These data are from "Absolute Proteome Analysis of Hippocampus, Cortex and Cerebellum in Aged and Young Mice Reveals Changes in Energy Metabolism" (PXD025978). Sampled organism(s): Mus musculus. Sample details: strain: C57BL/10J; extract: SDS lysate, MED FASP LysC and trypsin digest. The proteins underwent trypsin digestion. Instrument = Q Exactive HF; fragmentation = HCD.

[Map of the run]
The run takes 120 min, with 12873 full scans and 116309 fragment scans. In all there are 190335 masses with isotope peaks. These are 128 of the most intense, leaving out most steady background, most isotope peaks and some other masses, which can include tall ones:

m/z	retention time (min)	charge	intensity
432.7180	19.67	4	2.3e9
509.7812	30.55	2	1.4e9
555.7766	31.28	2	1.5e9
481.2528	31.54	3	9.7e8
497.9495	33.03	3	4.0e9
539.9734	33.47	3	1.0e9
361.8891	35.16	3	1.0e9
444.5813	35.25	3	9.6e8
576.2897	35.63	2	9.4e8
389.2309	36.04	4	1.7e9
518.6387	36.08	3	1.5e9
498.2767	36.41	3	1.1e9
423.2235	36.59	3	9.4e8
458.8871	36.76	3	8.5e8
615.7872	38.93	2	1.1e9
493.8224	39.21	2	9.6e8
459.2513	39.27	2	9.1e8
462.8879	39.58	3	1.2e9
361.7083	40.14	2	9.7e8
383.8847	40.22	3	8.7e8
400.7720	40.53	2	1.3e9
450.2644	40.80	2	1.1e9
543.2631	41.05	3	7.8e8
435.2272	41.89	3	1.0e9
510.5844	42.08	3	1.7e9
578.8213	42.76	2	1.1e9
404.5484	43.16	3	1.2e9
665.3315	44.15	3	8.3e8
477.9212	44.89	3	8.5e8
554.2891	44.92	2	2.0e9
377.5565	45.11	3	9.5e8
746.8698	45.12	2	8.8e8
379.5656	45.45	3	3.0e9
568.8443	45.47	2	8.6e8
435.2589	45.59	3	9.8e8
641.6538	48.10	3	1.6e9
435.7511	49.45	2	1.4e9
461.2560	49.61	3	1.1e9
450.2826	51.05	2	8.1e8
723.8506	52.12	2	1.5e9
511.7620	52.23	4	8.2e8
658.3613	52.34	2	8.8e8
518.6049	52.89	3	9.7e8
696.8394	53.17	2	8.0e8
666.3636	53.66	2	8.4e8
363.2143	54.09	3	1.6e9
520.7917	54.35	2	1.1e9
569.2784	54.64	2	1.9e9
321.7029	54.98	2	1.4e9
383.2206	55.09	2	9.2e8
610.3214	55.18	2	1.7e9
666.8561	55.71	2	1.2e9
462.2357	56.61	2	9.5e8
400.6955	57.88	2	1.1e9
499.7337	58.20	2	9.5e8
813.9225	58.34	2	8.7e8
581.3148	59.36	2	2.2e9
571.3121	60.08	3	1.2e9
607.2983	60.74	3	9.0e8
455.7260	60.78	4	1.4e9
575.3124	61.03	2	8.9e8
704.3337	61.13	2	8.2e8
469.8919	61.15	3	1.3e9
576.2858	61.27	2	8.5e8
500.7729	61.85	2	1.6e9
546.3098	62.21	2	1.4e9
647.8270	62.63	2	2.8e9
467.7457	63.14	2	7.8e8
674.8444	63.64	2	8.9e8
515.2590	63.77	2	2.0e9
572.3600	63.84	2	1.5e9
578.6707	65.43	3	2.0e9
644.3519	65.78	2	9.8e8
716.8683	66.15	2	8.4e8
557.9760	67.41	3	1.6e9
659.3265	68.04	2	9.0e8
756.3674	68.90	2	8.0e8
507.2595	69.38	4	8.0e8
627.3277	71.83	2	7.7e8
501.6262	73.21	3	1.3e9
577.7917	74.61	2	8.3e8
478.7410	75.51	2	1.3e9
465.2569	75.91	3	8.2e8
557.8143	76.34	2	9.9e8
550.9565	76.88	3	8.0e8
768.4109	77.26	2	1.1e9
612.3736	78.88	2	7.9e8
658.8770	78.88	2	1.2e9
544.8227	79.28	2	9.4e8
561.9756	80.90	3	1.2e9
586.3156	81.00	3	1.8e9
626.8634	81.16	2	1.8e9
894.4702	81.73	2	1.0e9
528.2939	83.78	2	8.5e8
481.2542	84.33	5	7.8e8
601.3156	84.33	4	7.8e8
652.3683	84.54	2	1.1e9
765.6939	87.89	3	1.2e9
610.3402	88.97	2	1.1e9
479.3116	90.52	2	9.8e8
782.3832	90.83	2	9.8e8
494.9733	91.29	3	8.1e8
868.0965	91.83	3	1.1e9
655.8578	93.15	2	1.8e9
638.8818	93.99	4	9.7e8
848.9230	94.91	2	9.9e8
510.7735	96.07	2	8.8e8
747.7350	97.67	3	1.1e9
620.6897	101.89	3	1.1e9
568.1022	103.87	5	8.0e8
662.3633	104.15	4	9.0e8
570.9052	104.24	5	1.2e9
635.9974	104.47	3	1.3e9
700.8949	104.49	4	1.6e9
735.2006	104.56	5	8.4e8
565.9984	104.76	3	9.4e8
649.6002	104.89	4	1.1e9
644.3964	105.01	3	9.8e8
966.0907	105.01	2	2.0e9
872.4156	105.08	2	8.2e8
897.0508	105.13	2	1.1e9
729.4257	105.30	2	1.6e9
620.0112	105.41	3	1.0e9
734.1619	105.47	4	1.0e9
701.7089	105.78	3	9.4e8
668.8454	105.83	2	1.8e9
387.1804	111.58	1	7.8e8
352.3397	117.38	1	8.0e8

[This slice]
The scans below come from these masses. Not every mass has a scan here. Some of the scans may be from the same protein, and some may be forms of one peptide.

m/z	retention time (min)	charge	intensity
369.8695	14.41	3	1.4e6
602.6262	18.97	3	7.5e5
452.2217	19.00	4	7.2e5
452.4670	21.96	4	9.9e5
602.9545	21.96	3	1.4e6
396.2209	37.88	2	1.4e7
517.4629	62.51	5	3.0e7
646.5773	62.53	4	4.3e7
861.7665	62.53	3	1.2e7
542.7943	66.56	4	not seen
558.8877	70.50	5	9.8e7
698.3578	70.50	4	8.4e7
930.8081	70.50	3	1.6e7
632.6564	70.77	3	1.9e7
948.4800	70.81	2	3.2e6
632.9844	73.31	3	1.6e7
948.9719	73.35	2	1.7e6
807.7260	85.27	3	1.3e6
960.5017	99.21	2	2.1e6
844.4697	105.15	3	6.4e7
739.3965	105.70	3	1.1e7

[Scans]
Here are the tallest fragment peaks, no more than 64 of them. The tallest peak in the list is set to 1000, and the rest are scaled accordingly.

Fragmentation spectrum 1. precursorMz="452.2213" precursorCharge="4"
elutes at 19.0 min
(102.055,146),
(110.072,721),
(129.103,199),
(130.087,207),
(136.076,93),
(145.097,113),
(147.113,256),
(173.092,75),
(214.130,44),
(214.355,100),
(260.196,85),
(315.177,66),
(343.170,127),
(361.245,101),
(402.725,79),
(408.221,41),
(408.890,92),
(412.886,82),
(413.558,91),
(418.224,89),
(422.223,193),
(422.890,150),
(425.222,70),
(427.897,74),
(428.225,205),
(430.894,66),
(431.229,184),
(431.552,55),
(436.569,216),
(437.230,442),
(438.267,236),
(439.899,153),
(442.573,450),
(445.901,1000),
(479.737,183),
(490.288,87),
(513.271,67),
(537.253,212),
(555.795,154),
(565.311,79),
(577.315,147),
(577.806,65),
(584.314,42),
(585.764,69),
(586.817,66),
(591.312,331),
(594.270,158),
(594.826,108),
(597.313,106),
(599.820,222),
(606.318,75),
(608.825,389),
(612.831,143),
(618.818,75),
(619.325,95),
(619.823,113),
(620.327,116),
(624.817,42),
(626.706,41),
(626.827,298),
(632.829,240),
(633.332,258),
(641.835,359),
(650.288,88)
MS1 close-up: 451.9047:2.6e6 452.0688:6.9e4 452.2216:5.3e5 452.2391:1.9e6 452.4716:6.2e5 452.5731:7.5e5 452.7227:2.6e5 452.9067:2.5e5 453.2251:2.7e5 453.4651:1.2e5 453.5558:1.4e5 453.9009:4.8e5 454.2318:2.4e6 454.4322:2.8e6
Explained peaks:
147.113: y1
260.196: y2
361.245: y3
490.288: y4
619.325: y5
214.130: b2
343.170: b3
422.223: b8^2
479.737: b9^2
537.253: b10^2
594.270: b11^2
129.103: y1-18
130.087: y1-17
585.764: b11-17^2
650.288: b12-17^2
315.177: a3
102.055: Imm-E
Best hit: RGETSGRVDDNEETIK (confidence 0.99)

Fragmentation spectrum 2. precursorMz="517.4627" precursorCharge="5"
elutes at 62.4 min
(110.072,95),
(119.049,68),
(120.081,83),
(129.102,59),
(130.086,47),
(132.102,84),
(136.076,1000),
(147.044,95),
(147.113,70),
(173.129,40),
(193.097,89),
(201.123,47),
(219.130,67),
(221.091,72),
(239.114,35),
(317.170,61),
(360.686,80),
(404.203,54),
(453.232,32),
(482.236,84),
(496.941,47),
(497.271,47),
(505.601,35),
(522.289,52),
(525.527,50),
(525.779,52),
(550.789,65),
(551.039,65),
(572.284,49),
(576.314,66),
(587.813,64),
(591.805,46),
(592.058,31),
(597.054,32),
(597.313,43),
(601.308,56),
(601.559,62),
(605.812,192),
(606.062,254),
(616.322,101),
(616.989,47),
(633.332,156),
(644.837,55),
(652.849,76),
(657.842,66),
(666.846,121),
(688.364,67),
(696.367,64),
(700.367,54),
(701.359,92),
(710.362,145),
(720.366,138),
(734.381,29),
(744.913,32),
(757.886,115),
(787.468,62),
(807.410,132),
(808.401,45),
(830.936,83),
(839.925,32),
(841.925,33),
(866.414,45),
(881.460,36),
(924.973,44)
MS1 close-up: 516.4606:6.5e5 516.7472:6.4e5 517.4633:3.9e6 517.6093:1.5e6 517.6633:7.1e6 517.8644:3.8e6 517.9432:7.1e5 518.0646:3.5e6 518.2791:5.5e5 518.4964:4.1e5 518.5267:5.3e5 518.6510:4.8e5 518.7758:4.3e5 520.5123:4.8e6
Explained peaks:
147.113: y1
576.314: y5
633.332: y6
317.170: y6^2
720.366: y7
360.686: y7^2
404.203: y8^2
688.364: y13^2
744.913: y14^2
496.941: y14^3
830.936: y16^2
881.460: y17^2
924.973: y18^2
616.989: y18^3
700.367: y20^3
221.091: b2
129.102: y1-18
130.086: y1-17
193.097: a2
173.129: int. LS-28
201.123: int. LS
239.114: int. TH
110.072: Imm-H
136.076: Imm-Y
497.271: y14^3+i
Best hit: YGYTHLSTGDLLRAEVSSGSERGK (confidence 0.99)

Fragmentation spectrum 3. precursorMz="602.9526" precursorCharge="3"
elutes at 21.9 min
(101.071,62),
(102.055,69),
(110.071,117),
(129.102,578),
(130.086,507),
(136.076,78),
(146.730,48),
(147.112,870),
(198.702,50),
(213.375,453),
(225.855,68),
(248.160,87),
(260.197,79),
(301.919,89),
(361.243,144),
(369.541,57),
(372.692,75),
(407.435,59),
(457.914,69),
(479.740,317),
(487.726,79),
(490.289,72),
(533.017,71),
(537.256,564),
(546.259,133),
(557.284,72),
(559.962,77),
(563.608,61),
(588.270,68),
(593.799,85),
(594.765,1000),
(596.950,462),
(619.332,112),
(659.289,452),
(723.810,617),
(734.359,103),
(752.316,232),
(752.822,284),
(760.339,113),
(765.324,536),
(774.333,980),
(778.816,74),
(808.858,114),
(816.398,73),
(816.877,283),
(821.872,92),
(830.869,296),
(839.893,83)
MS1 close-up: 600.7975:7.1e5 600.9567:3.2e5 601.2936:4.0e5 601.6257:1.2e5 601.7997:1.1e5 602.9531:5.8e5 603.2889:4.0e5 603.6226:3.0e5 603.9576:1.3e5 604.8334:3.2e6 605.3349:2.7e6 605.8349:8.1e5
Against scan 1, this peptide measures about 0.98 Da heavier. Recurring here: scan 1's b9^2, b10^2, y1, y2, y3, y4 and y5. Moved by the same mass, divided by the ion's charge: scan 1's b11^2 to 594.765.
Explained peaks:
147.112: y1
260.197: y2
361.243: y3
490.289: y4
619.332: y5
734.359: y6
588.270: b6
372.692: b7^2
479.740: b9^2
537.256: b10^2
594.765: b11^2
659.289: b12^2
723.810: b13^2
774.333: b14^2
830.869: b15^2
129.102: y1-18
130.086: y1-17
816.877: y15-18^2
765.324: b14-18^2
821.872: b15-18^2
596.950: precursor-18^3
102.055: Imm-E
Best hit: RGETSGRVDDN[Deamidated]EETIK (confidence 0.99)

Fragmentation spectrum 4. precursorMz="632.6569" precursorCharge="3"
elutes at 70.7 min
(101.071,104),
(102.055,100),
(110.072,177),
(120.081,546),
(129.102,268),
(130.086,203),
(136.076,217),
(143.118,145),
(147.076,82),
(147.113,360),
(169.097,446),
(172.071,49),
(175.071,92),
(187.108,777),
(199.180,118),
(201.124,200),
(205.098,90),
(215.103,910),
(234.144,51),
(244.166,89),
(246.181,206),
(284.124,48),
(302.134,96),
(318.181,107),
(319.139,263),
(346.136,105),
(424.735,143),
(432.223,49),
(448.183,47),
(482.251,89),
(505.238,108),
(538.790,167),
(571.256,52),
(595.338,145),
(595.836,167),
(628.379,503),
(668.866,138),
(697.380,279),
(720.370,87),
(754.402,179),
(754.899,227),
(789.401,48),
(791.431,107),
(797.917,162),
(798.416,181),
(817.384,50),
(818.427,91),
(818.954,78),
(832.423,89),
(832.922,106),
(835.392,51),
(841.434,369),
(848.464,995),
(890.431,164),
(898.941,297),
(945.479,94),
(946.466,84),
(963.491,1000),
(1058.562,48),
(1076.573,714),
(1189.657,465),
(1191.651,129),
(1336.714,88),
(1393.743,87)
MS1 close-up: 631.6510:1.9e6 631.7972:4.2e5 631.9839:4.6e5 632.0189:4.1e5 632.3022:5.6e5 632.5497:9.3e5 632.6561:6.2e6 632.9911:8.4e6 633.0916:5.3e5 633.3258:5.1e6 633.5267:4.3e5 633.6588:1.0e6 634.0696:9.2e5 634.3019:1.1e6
Explained peaks:
147.113: y1
246.181: y2
628.379: y5
791.431: y6
848.464: y7
424.735: y7^2
963.491: y8
482.251: y8^2
1076.573: y9
538.790: y9^2
1189.657: y10
595.338: y10^2
1336.714: y11
668.866: y11^2
1393.743: y12
697.380: y12^2
754.402: y13^2
797.917: y14^2
841.434: y15^2
898.941: y16^2
215.103: b2
302.134: b3
129.102: y1-18
130.086: y1-17
945.479: y8-18
946.466: y8-17
1058.562: y9-18
789.401: y14-17^2
832.423: y15-18^2
832.922: y15-17^2
890.431: y16-17^2
284.124: b3-18
817.384: b15-17^2
187.108: a2
147.076: int. SS-28
172.071: int. NG
175.071: int. SS
205.098: int. GF
318.181: int. GFL
319.139: int. NGF
346.136: int. SSNG
432.223: int. NGFL
102.055: Imm-E
120.081: Imm-F
136.076: Imm-Y
595.836: y10^2+i
754.899: y13^2+i
798.416: y14^2+i
Best hit: VDSSNGFLIDGYPREVK (confidence 0.99)

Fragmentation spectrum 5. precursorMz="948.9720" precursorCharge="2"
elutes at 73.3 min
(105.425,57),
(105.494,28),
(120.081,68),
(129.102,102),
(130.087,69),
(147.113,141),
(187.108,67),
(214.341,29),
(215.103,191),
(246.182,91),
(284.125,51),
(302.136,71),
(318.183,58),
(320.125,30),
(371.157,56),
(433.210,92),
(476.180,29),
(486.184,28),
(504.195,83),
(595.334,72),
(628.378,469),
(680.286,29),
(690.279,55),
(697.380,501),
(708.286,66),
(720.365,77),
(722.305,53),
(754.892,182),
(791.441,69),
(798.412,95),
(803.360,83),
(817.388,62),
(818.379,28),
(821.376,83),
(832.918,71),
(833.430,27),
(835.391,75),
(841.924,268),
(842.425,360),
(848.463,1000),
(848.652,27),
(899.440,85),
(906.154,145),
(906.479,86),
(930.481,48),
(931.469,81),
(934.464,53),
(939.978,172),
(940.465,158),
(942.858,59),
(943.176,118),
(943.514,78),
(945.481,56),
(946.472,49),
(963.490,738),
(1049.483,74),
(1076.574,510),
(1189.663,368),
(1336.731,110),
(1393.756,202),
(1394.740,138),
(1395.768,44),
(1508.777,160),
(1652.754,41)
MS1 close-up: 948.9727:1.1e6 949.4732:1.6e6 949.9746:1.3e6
Against scan 4, this peptide measures about 0.98 Da heavier. Shared peaks include scan 4's y7, y8, y9, y10, y10^2, y11, y12 and y12^2. Moved by the same mass, divided by the ion's charge: that scan's y13^2 to 754.892, y14^2 to 798.412, y15^2 to 841.924, y16^2 to 899.440.
Explained peaks:
147.113: y1
246.182: y2
628.378: y5
791.441: y6
848.463: y7
963.490: y8
1076.574: y9
1189.663: y10
595.334: y10^2
1336.731: y11
1393.756: y12
697.380: y12^2
1508.777: y13
754.892: y13^2
798.412: y14^2
841.924: y15^2
899.440: y16^2
215.103: b2
302.136: b3
504.195: b5
708.286: b7
821.376: b8
1049.483: b10
129.102: y1-18
130.087: y1-17
945.481: y8-18
946.472: y8-17
832.918: y15-18^2
284.125: b3-18
371.157: b4-18
486.184: b5-18
690.279: b7-18
803.360: b8-18
817.388: b15-18^2
187.108: a2
680.286: a7
940.465: precursor-17^2
318.183: int. GFL
320.125: int. N[Deamidated]GF
433.210: int. N[Deamidated]GFL
120.081: Imm-F
842.425: y15^2+i
Best hit: VDSSN[Deamidated]GFLIDGYPREVK (confidence 0.99)

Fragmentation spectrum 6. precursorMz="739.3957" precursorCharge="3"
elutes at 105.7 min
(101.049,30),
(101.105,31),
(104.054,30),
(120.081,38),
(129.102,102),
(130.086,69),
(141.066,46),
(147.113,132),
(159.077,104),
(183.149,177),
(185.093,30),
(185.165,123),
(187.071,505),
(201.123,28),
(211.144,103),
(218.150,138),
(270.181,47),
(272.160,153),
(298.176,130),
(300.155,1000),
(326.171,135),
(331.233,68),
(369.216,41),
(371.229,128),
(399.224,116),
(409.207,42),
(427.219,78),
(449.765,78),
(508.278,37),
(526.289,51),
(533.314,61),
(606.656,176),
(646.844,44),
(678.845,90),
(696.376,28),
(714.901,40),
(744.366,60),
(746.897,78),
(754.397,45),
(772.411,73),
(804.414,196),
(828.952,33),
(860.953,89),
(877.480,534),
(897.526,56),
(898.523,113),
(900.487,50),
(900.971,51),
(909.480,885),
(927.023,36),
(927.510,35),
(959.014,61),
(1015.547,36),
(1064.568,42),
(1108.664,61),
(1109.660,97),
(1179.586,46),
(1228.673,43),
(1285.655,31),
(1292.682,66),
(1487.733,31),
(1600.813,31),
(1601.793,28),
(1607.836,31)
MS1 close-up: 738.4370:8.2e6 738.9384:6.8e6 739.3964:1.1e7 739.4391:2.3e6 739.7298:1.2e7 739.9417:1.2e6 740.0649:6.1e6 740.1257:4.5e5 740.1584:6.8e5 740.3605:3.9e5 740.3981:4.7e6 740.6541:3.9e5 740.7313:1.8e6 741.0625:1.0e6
Explained peaks:
147.113: y1
218.150: y2
331.233: y3
533.314: y5
1064.568: y9
1179.586: y10
1292.682: y11
646.844: y11^2
696.376: y12^2
746.897: y13^2
804.414: y14^2
860.953: y15^2
909.480: y16^2
959.014: y17^2
1015.547: y18^2
187.071: b2
300.155: b3
399.224: b4
129.102: y1-18
130.086: y1-17
201.123: y2-17
1228.673: y11-64
714.901: y13-64^2
772.411: y14-64^2
828.952: y15-64^2
877.480: y16-64^2
900.971: y16-17^2
159.077: a2
272.160: a3
371.229: a4
183.149: int. PL-28
211.144: int. PL
326.171: int. PLD
427.219: int. PLDT
526.289: int. PLDTV
104.054: Imm-M
Best hit: GELVPLDTVLDM[Oxidation]LRDAMLAK (confidence 0.98)

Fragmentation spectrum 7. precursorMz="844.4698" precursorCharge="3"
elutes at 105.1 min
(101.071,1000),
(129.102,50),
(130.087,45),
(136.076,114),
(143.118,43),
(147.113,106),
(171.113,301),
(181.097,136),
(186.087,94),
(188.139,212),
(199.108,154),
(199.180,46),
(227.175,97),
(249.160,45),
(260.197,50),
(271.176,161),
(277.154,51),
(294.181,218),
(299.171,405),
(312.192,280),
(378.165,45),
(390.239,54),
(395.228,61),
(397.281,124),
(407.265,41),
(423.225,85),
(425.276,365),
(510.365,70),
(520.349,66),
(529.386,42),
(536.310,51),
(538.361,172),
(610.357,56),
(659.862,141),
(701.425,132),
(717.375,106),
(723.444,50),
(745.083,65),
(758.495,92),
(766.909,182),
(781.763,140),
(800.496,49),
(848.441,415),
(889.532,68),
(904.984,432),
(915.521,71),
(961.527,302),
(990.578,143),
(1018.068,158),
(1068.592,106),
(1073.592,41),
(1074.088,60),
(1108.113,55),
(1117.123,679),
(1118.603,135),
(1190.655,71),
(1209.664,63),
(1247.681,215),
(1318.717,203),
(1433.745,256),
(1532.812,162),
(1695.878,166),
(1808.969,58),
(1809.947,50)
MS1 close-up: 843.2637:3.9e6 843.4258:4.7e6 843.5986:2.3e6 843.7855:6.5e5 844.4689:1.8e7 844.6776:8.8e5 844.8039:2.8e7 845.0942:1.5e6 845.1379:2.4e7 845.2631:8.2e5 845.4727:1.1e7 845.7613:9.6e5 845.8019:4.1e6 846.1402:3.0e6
Explained peaks:
147.113: y1
260.197: y2
529.386: y4
758.495: y6
889.532: y7
990.578: y8
1190.655: y10
1247.681: y11
1318.717: y12
659.862: y12^2
1433.745: y13
717.375: y13^2
1532.812: y14
766.909: y14^2
1695.878: y15
848.441: y15^2
1808.969: y16
904.984: y16^2
961.527: y17^2
1018.068: y18^2
1068.592: y19^2
1117.123: y20^2
745.083: y20^3
1209.664: y22^2
171.113: b2
299.171: b3
610.357: b6
723.444: b7
129.102: y1-18
130.087: y1-17
1108.113: y20-18^2
143.118: a2
271.176: a3
181.097: int. PT-18
186.087: int. GQ
199.108: int. PT
199.180: int. LL-28
227.175: int. LL
249.160: int. LY-28
277.154: int. LY
294.181: int. PTL-18
312.192: int. PTL
378.165: int. YVD
390.239: int. LLY
425.276: int. PTLL
538.361: int. PTLLL
701.425: int. PTLLLY
101.071: Imm-Q
136.076: Imm-Y
Best hit: IGQPTLLLYVDAGAETMTQRLLK (confidence 0.99)

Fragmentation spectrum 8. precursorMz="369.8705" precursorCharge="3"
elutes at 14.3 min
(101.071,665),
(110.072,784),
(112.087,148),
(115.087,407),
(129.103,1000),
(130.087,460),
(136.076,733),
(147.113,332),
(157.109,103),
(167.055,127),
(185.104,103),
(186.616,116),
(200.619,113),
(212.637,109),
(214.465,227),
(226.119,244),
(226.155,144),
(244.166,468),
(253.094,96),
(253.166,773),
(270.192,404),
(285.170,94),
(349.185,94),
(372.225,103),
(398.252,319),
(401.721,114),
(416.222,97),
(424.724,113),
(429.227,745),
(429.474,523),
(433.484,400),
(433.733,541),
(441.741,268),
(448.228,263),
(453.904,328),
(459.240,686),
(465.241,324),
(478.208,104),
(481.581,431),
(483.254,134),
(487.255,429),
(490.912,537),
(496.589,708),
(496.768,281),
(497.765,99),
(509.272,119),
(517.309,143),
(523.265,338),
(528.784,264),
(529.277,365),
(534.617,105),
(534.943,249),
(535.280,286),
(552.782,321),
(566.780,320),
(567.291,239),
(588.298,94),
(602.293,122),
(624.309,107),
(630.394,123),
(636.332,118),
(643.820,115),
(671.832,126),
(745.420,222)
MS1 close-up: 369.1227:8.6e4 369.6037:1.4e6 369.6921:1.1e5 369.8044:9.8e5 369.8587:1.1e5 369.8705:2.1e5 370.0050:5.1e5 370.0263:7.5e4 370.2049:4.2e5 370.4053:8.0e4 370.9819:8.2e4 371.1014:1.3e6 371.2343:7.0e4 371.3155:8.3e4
Explained peaks:
147.113: y1
517.309: y4
630.394: y5
745.420: y6
441.741: y7^2
226.119: b2
478.208: b4
129.103: y1-18
130.087: y1-17
496.768: y8-18^2
101.071: Imm-Q
110.072: Imm-H
112.087: Imm-R-17
Best hit: PQHDLDRVK (confidence 0.80); something else (confidence 0.20)

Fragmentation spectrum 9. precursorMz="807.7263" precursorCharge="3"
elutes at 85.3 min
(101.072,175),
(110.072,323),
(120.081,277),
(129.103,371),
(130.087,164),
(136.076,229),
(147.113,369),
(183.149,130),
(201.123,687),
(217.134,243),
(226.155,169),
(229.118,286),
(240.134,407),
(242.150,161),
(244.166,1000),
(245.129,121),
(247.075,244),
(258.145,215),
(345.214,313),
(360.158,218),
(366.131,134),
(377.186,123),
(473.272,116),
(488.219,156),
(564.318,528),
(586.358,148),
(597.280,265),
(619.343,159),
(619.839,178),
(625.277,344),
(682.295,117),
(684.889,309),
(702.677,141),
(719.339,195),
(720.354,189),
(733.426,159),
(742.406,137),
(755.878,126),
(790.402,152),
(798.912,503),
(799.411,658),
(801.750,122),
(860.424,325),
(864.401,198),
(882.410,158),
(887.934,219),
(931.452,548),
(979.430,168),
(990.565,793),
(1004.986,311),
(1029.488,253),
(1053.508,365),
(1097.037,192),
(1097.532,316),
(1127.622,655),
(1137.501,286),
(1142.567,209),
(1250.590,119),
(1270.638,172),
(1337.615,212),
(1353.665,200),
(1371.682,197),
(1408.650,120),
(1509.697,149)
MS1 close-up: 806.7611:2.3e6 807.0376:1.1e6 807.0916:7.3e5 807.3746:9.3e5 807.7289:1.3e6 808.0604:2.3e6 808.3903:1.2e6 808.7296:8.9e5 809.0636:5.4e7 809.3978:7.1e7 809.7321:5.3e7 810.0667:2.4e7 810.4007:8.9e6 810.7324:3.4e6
Explained peaks:
147.113: y1
720.354: y12^2
755.878: y13^2
887.934: y15^2
931.452: y16^2
1004.986: y17^2
1053.508: y18^2
702.677: y18^3
1097.037: y19^2
229.118: b2
129.103: y1-18
130.087: y1-17
1509.697: b13-17
201.123: a2
101.072: Imm-Q
120.081: Imm-F
136.076: Imm-Y
1097.532: y19^2+i
Best hit: DISPFSYTAPRYQTNPCIGYK (confidence 0.90)

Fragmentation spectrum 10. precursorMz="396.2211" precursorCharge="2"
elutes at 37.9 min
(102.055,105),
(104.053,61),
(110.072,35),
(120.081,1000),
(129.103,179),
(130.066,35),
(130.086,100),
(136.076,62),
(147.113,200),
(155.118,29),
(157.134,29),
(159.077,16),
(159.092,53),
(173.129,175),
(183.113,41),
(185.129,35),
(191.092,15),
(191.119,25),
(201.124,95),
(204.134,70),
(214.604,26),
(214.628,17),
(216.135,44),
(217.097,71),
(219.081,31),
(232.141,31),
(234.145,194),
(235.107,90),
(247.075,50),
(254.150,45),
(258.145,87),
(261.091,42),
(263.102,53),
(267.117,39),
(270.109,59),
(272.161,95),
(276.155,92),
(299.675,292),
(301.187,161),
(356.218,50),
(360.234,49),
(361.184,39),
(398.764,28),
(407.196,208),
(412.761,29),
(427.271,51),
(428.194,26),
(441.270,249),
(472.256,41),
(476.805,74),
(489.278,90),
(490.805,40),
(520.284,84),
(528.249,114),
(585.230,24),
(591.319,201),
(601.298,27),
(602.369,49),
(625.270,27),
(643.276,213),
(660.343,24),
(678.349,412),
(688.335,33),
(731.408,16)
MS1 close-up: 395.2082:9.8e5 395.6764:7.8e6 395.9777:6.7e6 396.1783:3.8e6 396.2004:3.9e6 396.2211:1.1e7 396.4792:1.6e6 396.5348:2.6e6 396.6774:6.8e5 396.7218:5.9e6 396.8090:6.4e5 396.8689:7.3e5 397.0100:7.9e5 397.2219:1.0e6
Explained peaks:
147.113: y1
276.155: y2
407.196: y3
520.284: y4
591.319: y5
678.349: y6
201.124: b2
272.161: b3
129.103: y1-18
130.086: y1-17
258.145: y2-18
660.343: y6-18
183.113: b2-18
254.150: b3-18
173.129: a2
102.055: Imm-E
104.053: Imm-M
Best hit: LSAIMEK (confidence 0.99)

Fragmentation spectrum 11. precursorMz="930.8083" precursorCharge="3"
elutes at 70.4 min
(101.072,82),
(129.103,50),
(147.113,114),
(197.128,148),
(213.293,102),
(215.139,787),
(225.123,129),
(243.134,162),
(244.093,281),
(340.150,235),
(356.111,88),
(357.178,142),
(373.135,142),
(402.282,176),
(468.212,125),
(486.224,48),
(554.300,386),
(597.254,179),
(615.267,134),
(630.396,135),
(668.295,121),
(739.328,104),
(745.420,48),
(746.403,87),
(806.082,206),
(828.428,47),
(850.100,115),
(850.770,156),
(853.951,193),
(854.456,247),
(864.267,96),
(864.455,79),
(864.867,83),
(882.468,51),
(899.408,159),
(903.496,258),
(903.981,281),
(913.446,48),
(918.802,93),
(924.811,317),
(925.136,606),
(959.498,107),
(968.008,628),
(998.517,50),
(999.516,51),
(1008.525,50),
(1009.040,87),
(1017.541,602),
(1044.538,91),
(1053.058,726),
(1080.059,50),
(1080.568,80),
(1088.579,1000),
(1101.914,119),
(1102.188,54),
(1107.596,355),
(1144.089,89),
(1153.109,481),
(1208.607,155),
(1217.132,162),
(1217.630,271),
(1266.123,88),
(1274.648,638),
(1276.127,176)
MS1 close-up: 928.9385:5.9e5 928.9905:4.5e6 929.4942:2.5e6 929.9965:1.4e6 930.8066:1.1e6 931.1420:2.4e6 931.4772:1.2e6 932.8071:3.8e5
Explained peaks:
147.113: y1
402.282: y3
630.396: y5
745.420: y6
1107.596: y9
554.300: y9^2
746.403: y12^2
853.951: y14^2
903.496: y15^2
968.008: y16^2
1017.541: y17^2
1053.058: y18^2
1088.579: y19^2
1153.109: y20^2
1217.132: y21^2
1274.648: y22^2
850.100: y22^3
243.134: b2
486.224: b4
615.267: b5
129.103: y1-18
959.498: y16-17^2
1008.525: y17-18^2
1009.040: y17-17^2
1044.538: y18-17^2
1080.059: y19-17^2
1144.089: y20-18^2
1208.607: y21-17^2
1266.123: y22-17^2
225.123: b2-18
340.150: b3-18
468.212: b4-18
597.254: b5-18
668.295: b6-18
739.328: b7-18
215.139: a2
924.811: precursor-18^3
925.136: precursor-17^3
244.093: int. DQ
357.178: int. IDQ
373.135: int. DQE
101.072: Imm-Q
854.456: y14^2+i
1080.568: y19-17^2+i
1217.630: y21^2+i
Best hit: EIDQEAAVEVSQLRDPQHDLDRVK (confidence 0.99)

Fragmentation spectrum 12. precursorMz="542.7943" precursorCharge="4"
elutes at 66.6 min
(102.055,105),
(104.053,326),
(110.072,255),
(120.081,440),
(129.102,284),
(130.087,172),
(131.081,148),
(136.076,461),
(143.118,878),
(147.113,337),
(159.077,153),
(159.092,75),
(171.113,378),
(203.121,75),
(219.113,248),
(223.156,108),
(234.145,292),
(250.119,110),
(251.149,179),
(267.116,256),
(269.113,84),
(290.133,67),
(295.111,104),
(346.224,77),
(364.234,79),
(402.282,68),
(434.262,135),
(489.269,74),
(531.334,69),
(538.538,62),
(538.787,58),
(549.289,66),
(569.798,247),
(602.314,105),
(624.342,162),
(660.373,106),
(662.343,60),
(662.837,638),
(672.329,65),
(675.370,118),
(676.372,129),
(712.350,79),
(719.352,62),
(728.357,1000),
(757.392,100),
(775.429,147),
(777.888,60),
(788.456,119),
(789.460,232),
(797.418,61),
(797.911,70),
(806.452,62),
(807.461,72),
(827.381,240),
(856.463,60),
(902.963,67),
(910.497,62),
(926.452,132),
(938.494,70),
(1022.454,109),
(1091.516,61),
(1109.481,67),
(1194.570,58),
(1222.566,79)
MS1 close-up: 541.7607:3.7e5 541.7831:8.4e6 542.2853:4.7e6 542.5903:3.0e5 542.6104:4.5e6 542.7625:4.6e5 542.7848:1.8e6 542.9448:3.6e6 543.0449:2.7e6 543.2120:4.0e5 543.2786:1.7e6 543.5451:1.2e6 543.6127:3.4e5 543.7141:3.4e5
Explained peaks:
147.113: y1
402.282: y3
660.373: y5
902.963: y15^2
602.314: y15^3
251.149: b2
364.234: b3
624.342: b11^2
129.102: y1-18
130.087: y1-17
757.392: y6-17
346.224: b3-18
223.156: a2
538.538: precursor-17^4
102.055: Imm-E
110.072: Imm-H
120.081: Imm-F
538.787: precursor-17^4+i
Best hit: HLLPLTDRVDSFNEEVRK (confidence 0.90)

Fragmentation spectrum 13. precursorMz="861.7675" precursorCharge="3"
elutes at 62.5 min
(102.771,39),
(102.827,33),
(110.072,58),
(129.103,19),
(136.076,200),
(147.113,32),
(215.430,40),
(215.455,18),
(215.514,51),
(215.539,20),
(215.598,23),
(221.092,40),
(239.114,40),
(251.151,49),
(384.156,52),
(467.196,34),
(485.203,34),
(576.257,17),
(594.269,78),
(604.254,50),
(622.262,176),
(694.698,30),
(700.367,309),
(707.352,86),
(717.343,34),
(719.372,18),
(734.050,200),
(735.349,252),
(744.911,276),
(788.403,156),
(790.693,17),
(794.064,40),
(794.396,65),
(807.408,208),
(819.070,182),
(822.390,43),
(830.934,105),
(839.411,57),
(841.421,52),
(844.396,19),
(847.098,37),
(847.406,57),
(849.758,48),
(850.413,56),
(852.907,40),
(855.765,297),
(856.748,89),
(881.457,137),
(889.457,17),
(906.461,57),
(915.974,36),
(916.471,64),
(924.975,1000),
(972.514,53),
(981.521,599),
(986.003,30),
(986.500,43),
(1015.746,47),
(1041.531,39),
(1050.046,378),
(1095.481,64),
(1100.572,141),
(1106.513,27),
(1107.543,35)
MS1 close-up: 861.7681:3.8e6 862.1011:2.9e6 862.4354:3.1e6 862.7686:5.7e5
The same neutral mass as scan 2, in a different charge state and at about the same time. Recurring here: that scan's b2, y1, y14^2, y16^2, y17^2 and y18^2.
Explained peaks:
147.113: y1
807.408: y8
906.461: y9
744.911: y14^2
830.934: y16^2
881.457: y17^2
924.975: y18^2
981.521: y19^2
1050.046: y20^2
1100.572: y21^2
734.050: y21^3
788.403: y22^3
221.092: b2
384.156: b3
485.203: b4
622.262: b5
735.349: b6
822.390: b7
1095.481: b10
839.411: b15^2
129.103: y1-18
915.974: y18-18^2
916.471: y18-17^2
972.514: y19-18^2
1041.531: y20-17^2
467.196: b4-18
604.254: b5-18
717.343: b6-18
594.269: a5
707.352: a6
855.765: precursor-18^3
239.114: int. TH
251.151: int. HL
110.072: Imm-H
136.076: Imm-Y
Best hit: YGYTHLSTGDLLRAEVSSGSERGK (confidence 0.90)

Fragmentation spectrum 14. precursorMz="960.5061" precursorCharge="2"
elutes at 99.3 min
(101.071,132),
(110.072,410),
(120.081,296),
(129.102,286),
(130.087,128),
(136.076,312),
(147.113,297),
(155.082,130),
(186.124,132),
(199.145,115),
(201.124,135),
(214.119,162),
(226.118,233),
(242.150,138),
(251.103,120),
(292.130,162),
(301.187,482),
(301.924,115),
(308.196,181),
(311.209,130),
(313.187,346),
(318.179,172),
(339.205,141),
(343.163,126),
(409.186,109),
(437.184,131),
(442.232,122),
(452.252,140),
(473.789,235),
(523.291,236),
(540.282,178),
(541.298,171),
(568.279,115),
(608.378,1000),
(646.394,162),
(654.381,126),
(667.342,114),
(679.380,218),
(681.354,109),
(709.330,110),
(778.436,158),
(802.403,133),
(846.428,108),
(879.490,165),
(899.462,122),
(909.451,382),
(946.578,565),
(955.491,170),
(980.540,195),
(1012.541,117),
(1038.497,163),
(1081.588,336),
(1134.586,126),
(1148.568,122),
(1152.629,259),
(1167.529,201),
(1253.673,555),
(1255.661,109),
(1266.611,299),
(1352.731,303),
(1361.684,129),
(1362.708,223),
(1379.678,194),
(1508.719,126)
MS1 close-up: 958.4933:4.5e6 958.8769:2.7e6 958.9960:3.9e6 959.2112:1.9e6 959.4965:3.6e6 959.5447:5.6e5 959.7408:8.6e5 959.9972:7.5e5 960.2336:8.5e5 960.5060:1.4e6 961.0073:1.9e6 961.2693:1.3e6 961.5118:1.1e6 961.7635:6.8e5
Explained peaks:
147.113: y1
452.252: y4
523.291: y5
679.380: y7
778.436: y8
879.490: y9
980.540: y10
1081.588: y11
541.298: y11^2
1152.629: y12
1253.673: y13
1352.731: y14
292.130: b3
568.279: b5
667.342: b6
129.102: y1-18
130.087: y1-17
201.124: y2-17
437.184: b4-18
540.282: a5
120.081: Imm-F
136.076: Imm-Y
Best hit: GFSYLVTATTTVGVAYAAK (confidence 0.90)

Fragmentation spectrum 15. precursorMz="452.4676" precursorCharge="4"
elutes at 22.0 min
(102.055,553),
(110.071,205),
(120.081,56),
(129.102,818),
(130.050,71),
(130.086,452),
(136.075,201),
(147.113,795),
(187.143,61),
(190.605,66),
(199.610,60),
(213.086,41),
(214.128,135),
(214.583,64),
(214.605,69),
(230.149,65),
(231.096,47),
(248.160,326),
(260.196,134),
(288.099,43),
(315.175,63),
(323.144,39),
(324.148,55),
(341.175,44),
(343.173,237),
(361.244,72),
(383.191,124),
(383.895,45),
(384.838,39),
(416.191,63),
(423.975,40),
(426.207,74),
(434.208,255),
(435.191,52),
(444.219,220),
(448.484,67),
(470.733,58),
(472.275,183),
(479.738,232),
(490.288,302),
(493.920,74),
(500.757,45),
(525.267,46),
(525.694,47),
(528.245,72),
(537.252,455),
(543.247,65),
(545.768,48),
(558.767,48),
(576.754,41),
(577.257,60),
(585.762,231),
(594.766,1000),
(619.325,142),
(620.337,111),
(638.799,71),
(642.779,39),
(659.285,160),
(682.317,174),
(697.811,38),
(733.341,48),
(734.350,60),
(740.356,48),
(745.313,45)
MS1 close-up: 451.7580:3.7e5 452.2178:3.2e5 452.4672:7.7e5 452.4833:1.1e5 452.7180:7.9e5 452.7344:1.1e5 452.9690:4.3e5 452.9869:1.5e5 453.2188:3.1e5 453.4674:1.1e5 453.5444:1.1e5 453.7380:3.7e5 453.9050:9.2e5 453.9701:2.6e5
Same neutral mass as scan 3, in a different charge state and at about the same time. Recurring here: scan 3's b11^2, b12^2, y1, y2, y3, y4, y5 and y6.
Explained peaks:
147.113: y1
260.196: y2
361.244: y3
490.288: y4
619.325: y5
734.350: y6
638.799: y11^2
426.207: y11^3
682.317: y12^2
214.128: b2
343.173: b3
444.219: b4
479.738: b9^2
537.252: b10^2
594.766: b11^2
659.285: b12^2
129.102: y1-18
130.086: y1-17
472.275: y4-18
416.191: y7-18^2
470.733: b9-18^2
528.245: b10-18^2
585.762: b11-18^2
315.175: a3
213.086: int. ET-18
231.096: int. ET
102.055: Imm-E
Best hit: RGETSGRVDDN[Deamidated]EETIK (confidence 0.99)

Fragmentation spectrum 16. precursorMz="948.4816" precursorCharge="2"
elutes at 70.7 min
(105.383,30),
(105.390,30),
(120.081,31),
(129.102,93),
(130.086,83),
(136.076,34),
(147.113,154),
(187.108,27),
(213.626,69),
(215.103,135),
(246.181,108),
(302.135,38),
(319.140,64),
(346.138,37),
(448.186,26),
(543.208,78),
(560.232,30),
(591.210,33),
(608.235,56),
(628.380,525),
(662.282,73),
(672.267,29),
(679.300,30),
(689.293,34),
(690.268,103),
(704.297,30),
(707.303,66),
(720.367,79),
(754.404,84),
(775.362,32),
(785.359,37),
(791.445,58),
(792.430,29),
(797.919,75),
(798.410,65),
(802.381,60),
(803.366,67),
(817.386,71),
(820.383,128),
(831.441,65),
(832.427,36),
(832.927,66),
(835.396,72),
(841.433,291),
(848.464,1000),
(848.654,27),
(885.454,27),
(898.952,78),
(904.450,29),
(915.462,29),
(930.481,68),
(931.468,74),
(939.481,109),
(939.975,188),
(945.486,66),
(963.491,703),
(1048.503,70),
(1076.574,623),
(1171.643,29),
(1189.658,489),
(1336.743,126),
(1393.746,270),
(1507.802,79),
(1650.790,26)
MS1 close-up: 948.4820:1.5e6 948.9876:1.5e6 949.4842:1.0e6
Same neutral mass as scan 4, at another charge and at about the same time. Shared peaks include that scan's y9, y10, y11, y12, y13^2, y14^2, y15^2 and y16^2.
Explained peaks:
147.113: y1
246.181: y2
628.380: y5
791.445: y6
848.464: y7
963.491: y8
1076.574: y9
1189.658: y10
1336.743: y11
1393.746: y12
1507.802: y13
754.404: y13^2
797.919: y14^2
841.433: y15^2
898.952: y16^2
215.103: b2
302.135: b3
560.232: b6
707.303: b7
820.383: b8
1048.503: b10
1650.790: b15
129.102: y1-18
130.086: y1-17
831.441: y7-17
945.486: y8-18
1171.643: y10-18
832.427: y15-18^2
832.927: y15-17^2
543.208: b6-17
689.293: b7-18
690.268: b7-17
802.381: b8-18
803.366: b8-17
915.462: b9-18
817.386: b15-17^2
187.108: a2
939.481: precursor-18^2
939.975: precursor-17^2
319.140: int. NGF
346.138: int. SSNG
120.081: Imm-F
136.076: Imm-Y
Best hit: VDSSNGFLIDGYPREVK (confidence 0.99)

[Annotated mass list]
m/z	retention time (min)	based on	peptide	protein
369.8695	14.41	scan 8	PQHDLDRVK (uncertain)	Uqcrfs1, if the peptide is right
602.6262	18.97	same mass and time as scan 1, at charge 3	RGETSGRVDDNEETIK	Ak1
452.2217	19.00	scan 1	RGETSGRVDDNEETIK	Ak1
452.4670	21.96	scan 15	RGETSGRVDDN[Deamidated]EETIK	Ak1
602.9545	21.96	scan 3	RGETSGRVDDN[Deamidated]EETIK	Ak1
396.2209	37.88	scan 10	LSAIMEK	Ak1
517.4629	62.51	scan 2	YGYTHLSTGDLLRAEVSSGSERGK	Ak1
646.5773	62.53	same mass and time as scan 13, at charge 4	YGYTHLSTGDLLRAEVSSGSERGK	Ak1
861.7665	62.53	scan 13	YGYTHLSTGDLLRAEVSSGSERGK	Ak1
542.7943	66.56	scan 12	HLLPLTDRVDSFNEEVRK	Itgb5
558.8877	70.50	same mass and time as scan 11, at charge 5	EIDQEAAVEVSQLRDPQHDLDRVK	Uqcrfs1
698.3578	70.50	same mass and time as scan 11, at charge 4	EIDQEAAVEVSQLRDPQHDLDRVK	Uqcrfs1
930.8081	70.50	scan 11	EIDQEAAVEVSQLRDPQHDLDRVK	Uqcrfs1
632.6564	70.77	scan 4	VDSSNGFLIDGYPREVK	Ak1
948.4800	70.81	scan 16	VDSSNGFLIDGYPREVK	Ak1
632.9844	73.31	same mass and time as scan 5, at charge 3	VDSSN[Deamidated]GFLIDGYPREVK	Ak1
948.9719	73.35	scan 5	VDSSN[Deamidated]GFLIDGYPREVK	Ak1
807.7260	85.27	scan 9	DISPFSYTAPRYQTNPCIGYK	Itgb5
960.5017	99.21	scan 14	GFSYLVTATTTVGVAYAAK	Uqcrfs1
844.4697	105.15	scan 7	IGQPTLLLYVDAGAETMTQRLLK	Ak1
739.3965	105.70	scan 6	GELVPLDTVLDM[Oxidation]LRDAMLAK	Ak1

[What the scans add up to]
- Scans 1, 2, 3, 4, 5, 6, 7, 10, 13, 15 and 16: 6 peptides of Adenylate kinase isoenzyme 1 (Ak1, Q9R0Y5). These scans cover residues 32-55, 57-100 and 109-147 of its 194 residues.
- Scans 9 and 12: 2 peptides of Integrin beta-5 (Itgb5, O70309). These scans cover residues 186-206 and 219-236 of its 798 residues.
- Scans 11 and 14: 2 peptides of Cytochrome b-c1 complex subunit Rieske, mitochondrial (Uqcrfs1, Q9CR68). These scans cover residues 112-130 and 183-206 of its 274 residues. Scan 8 may belong here too.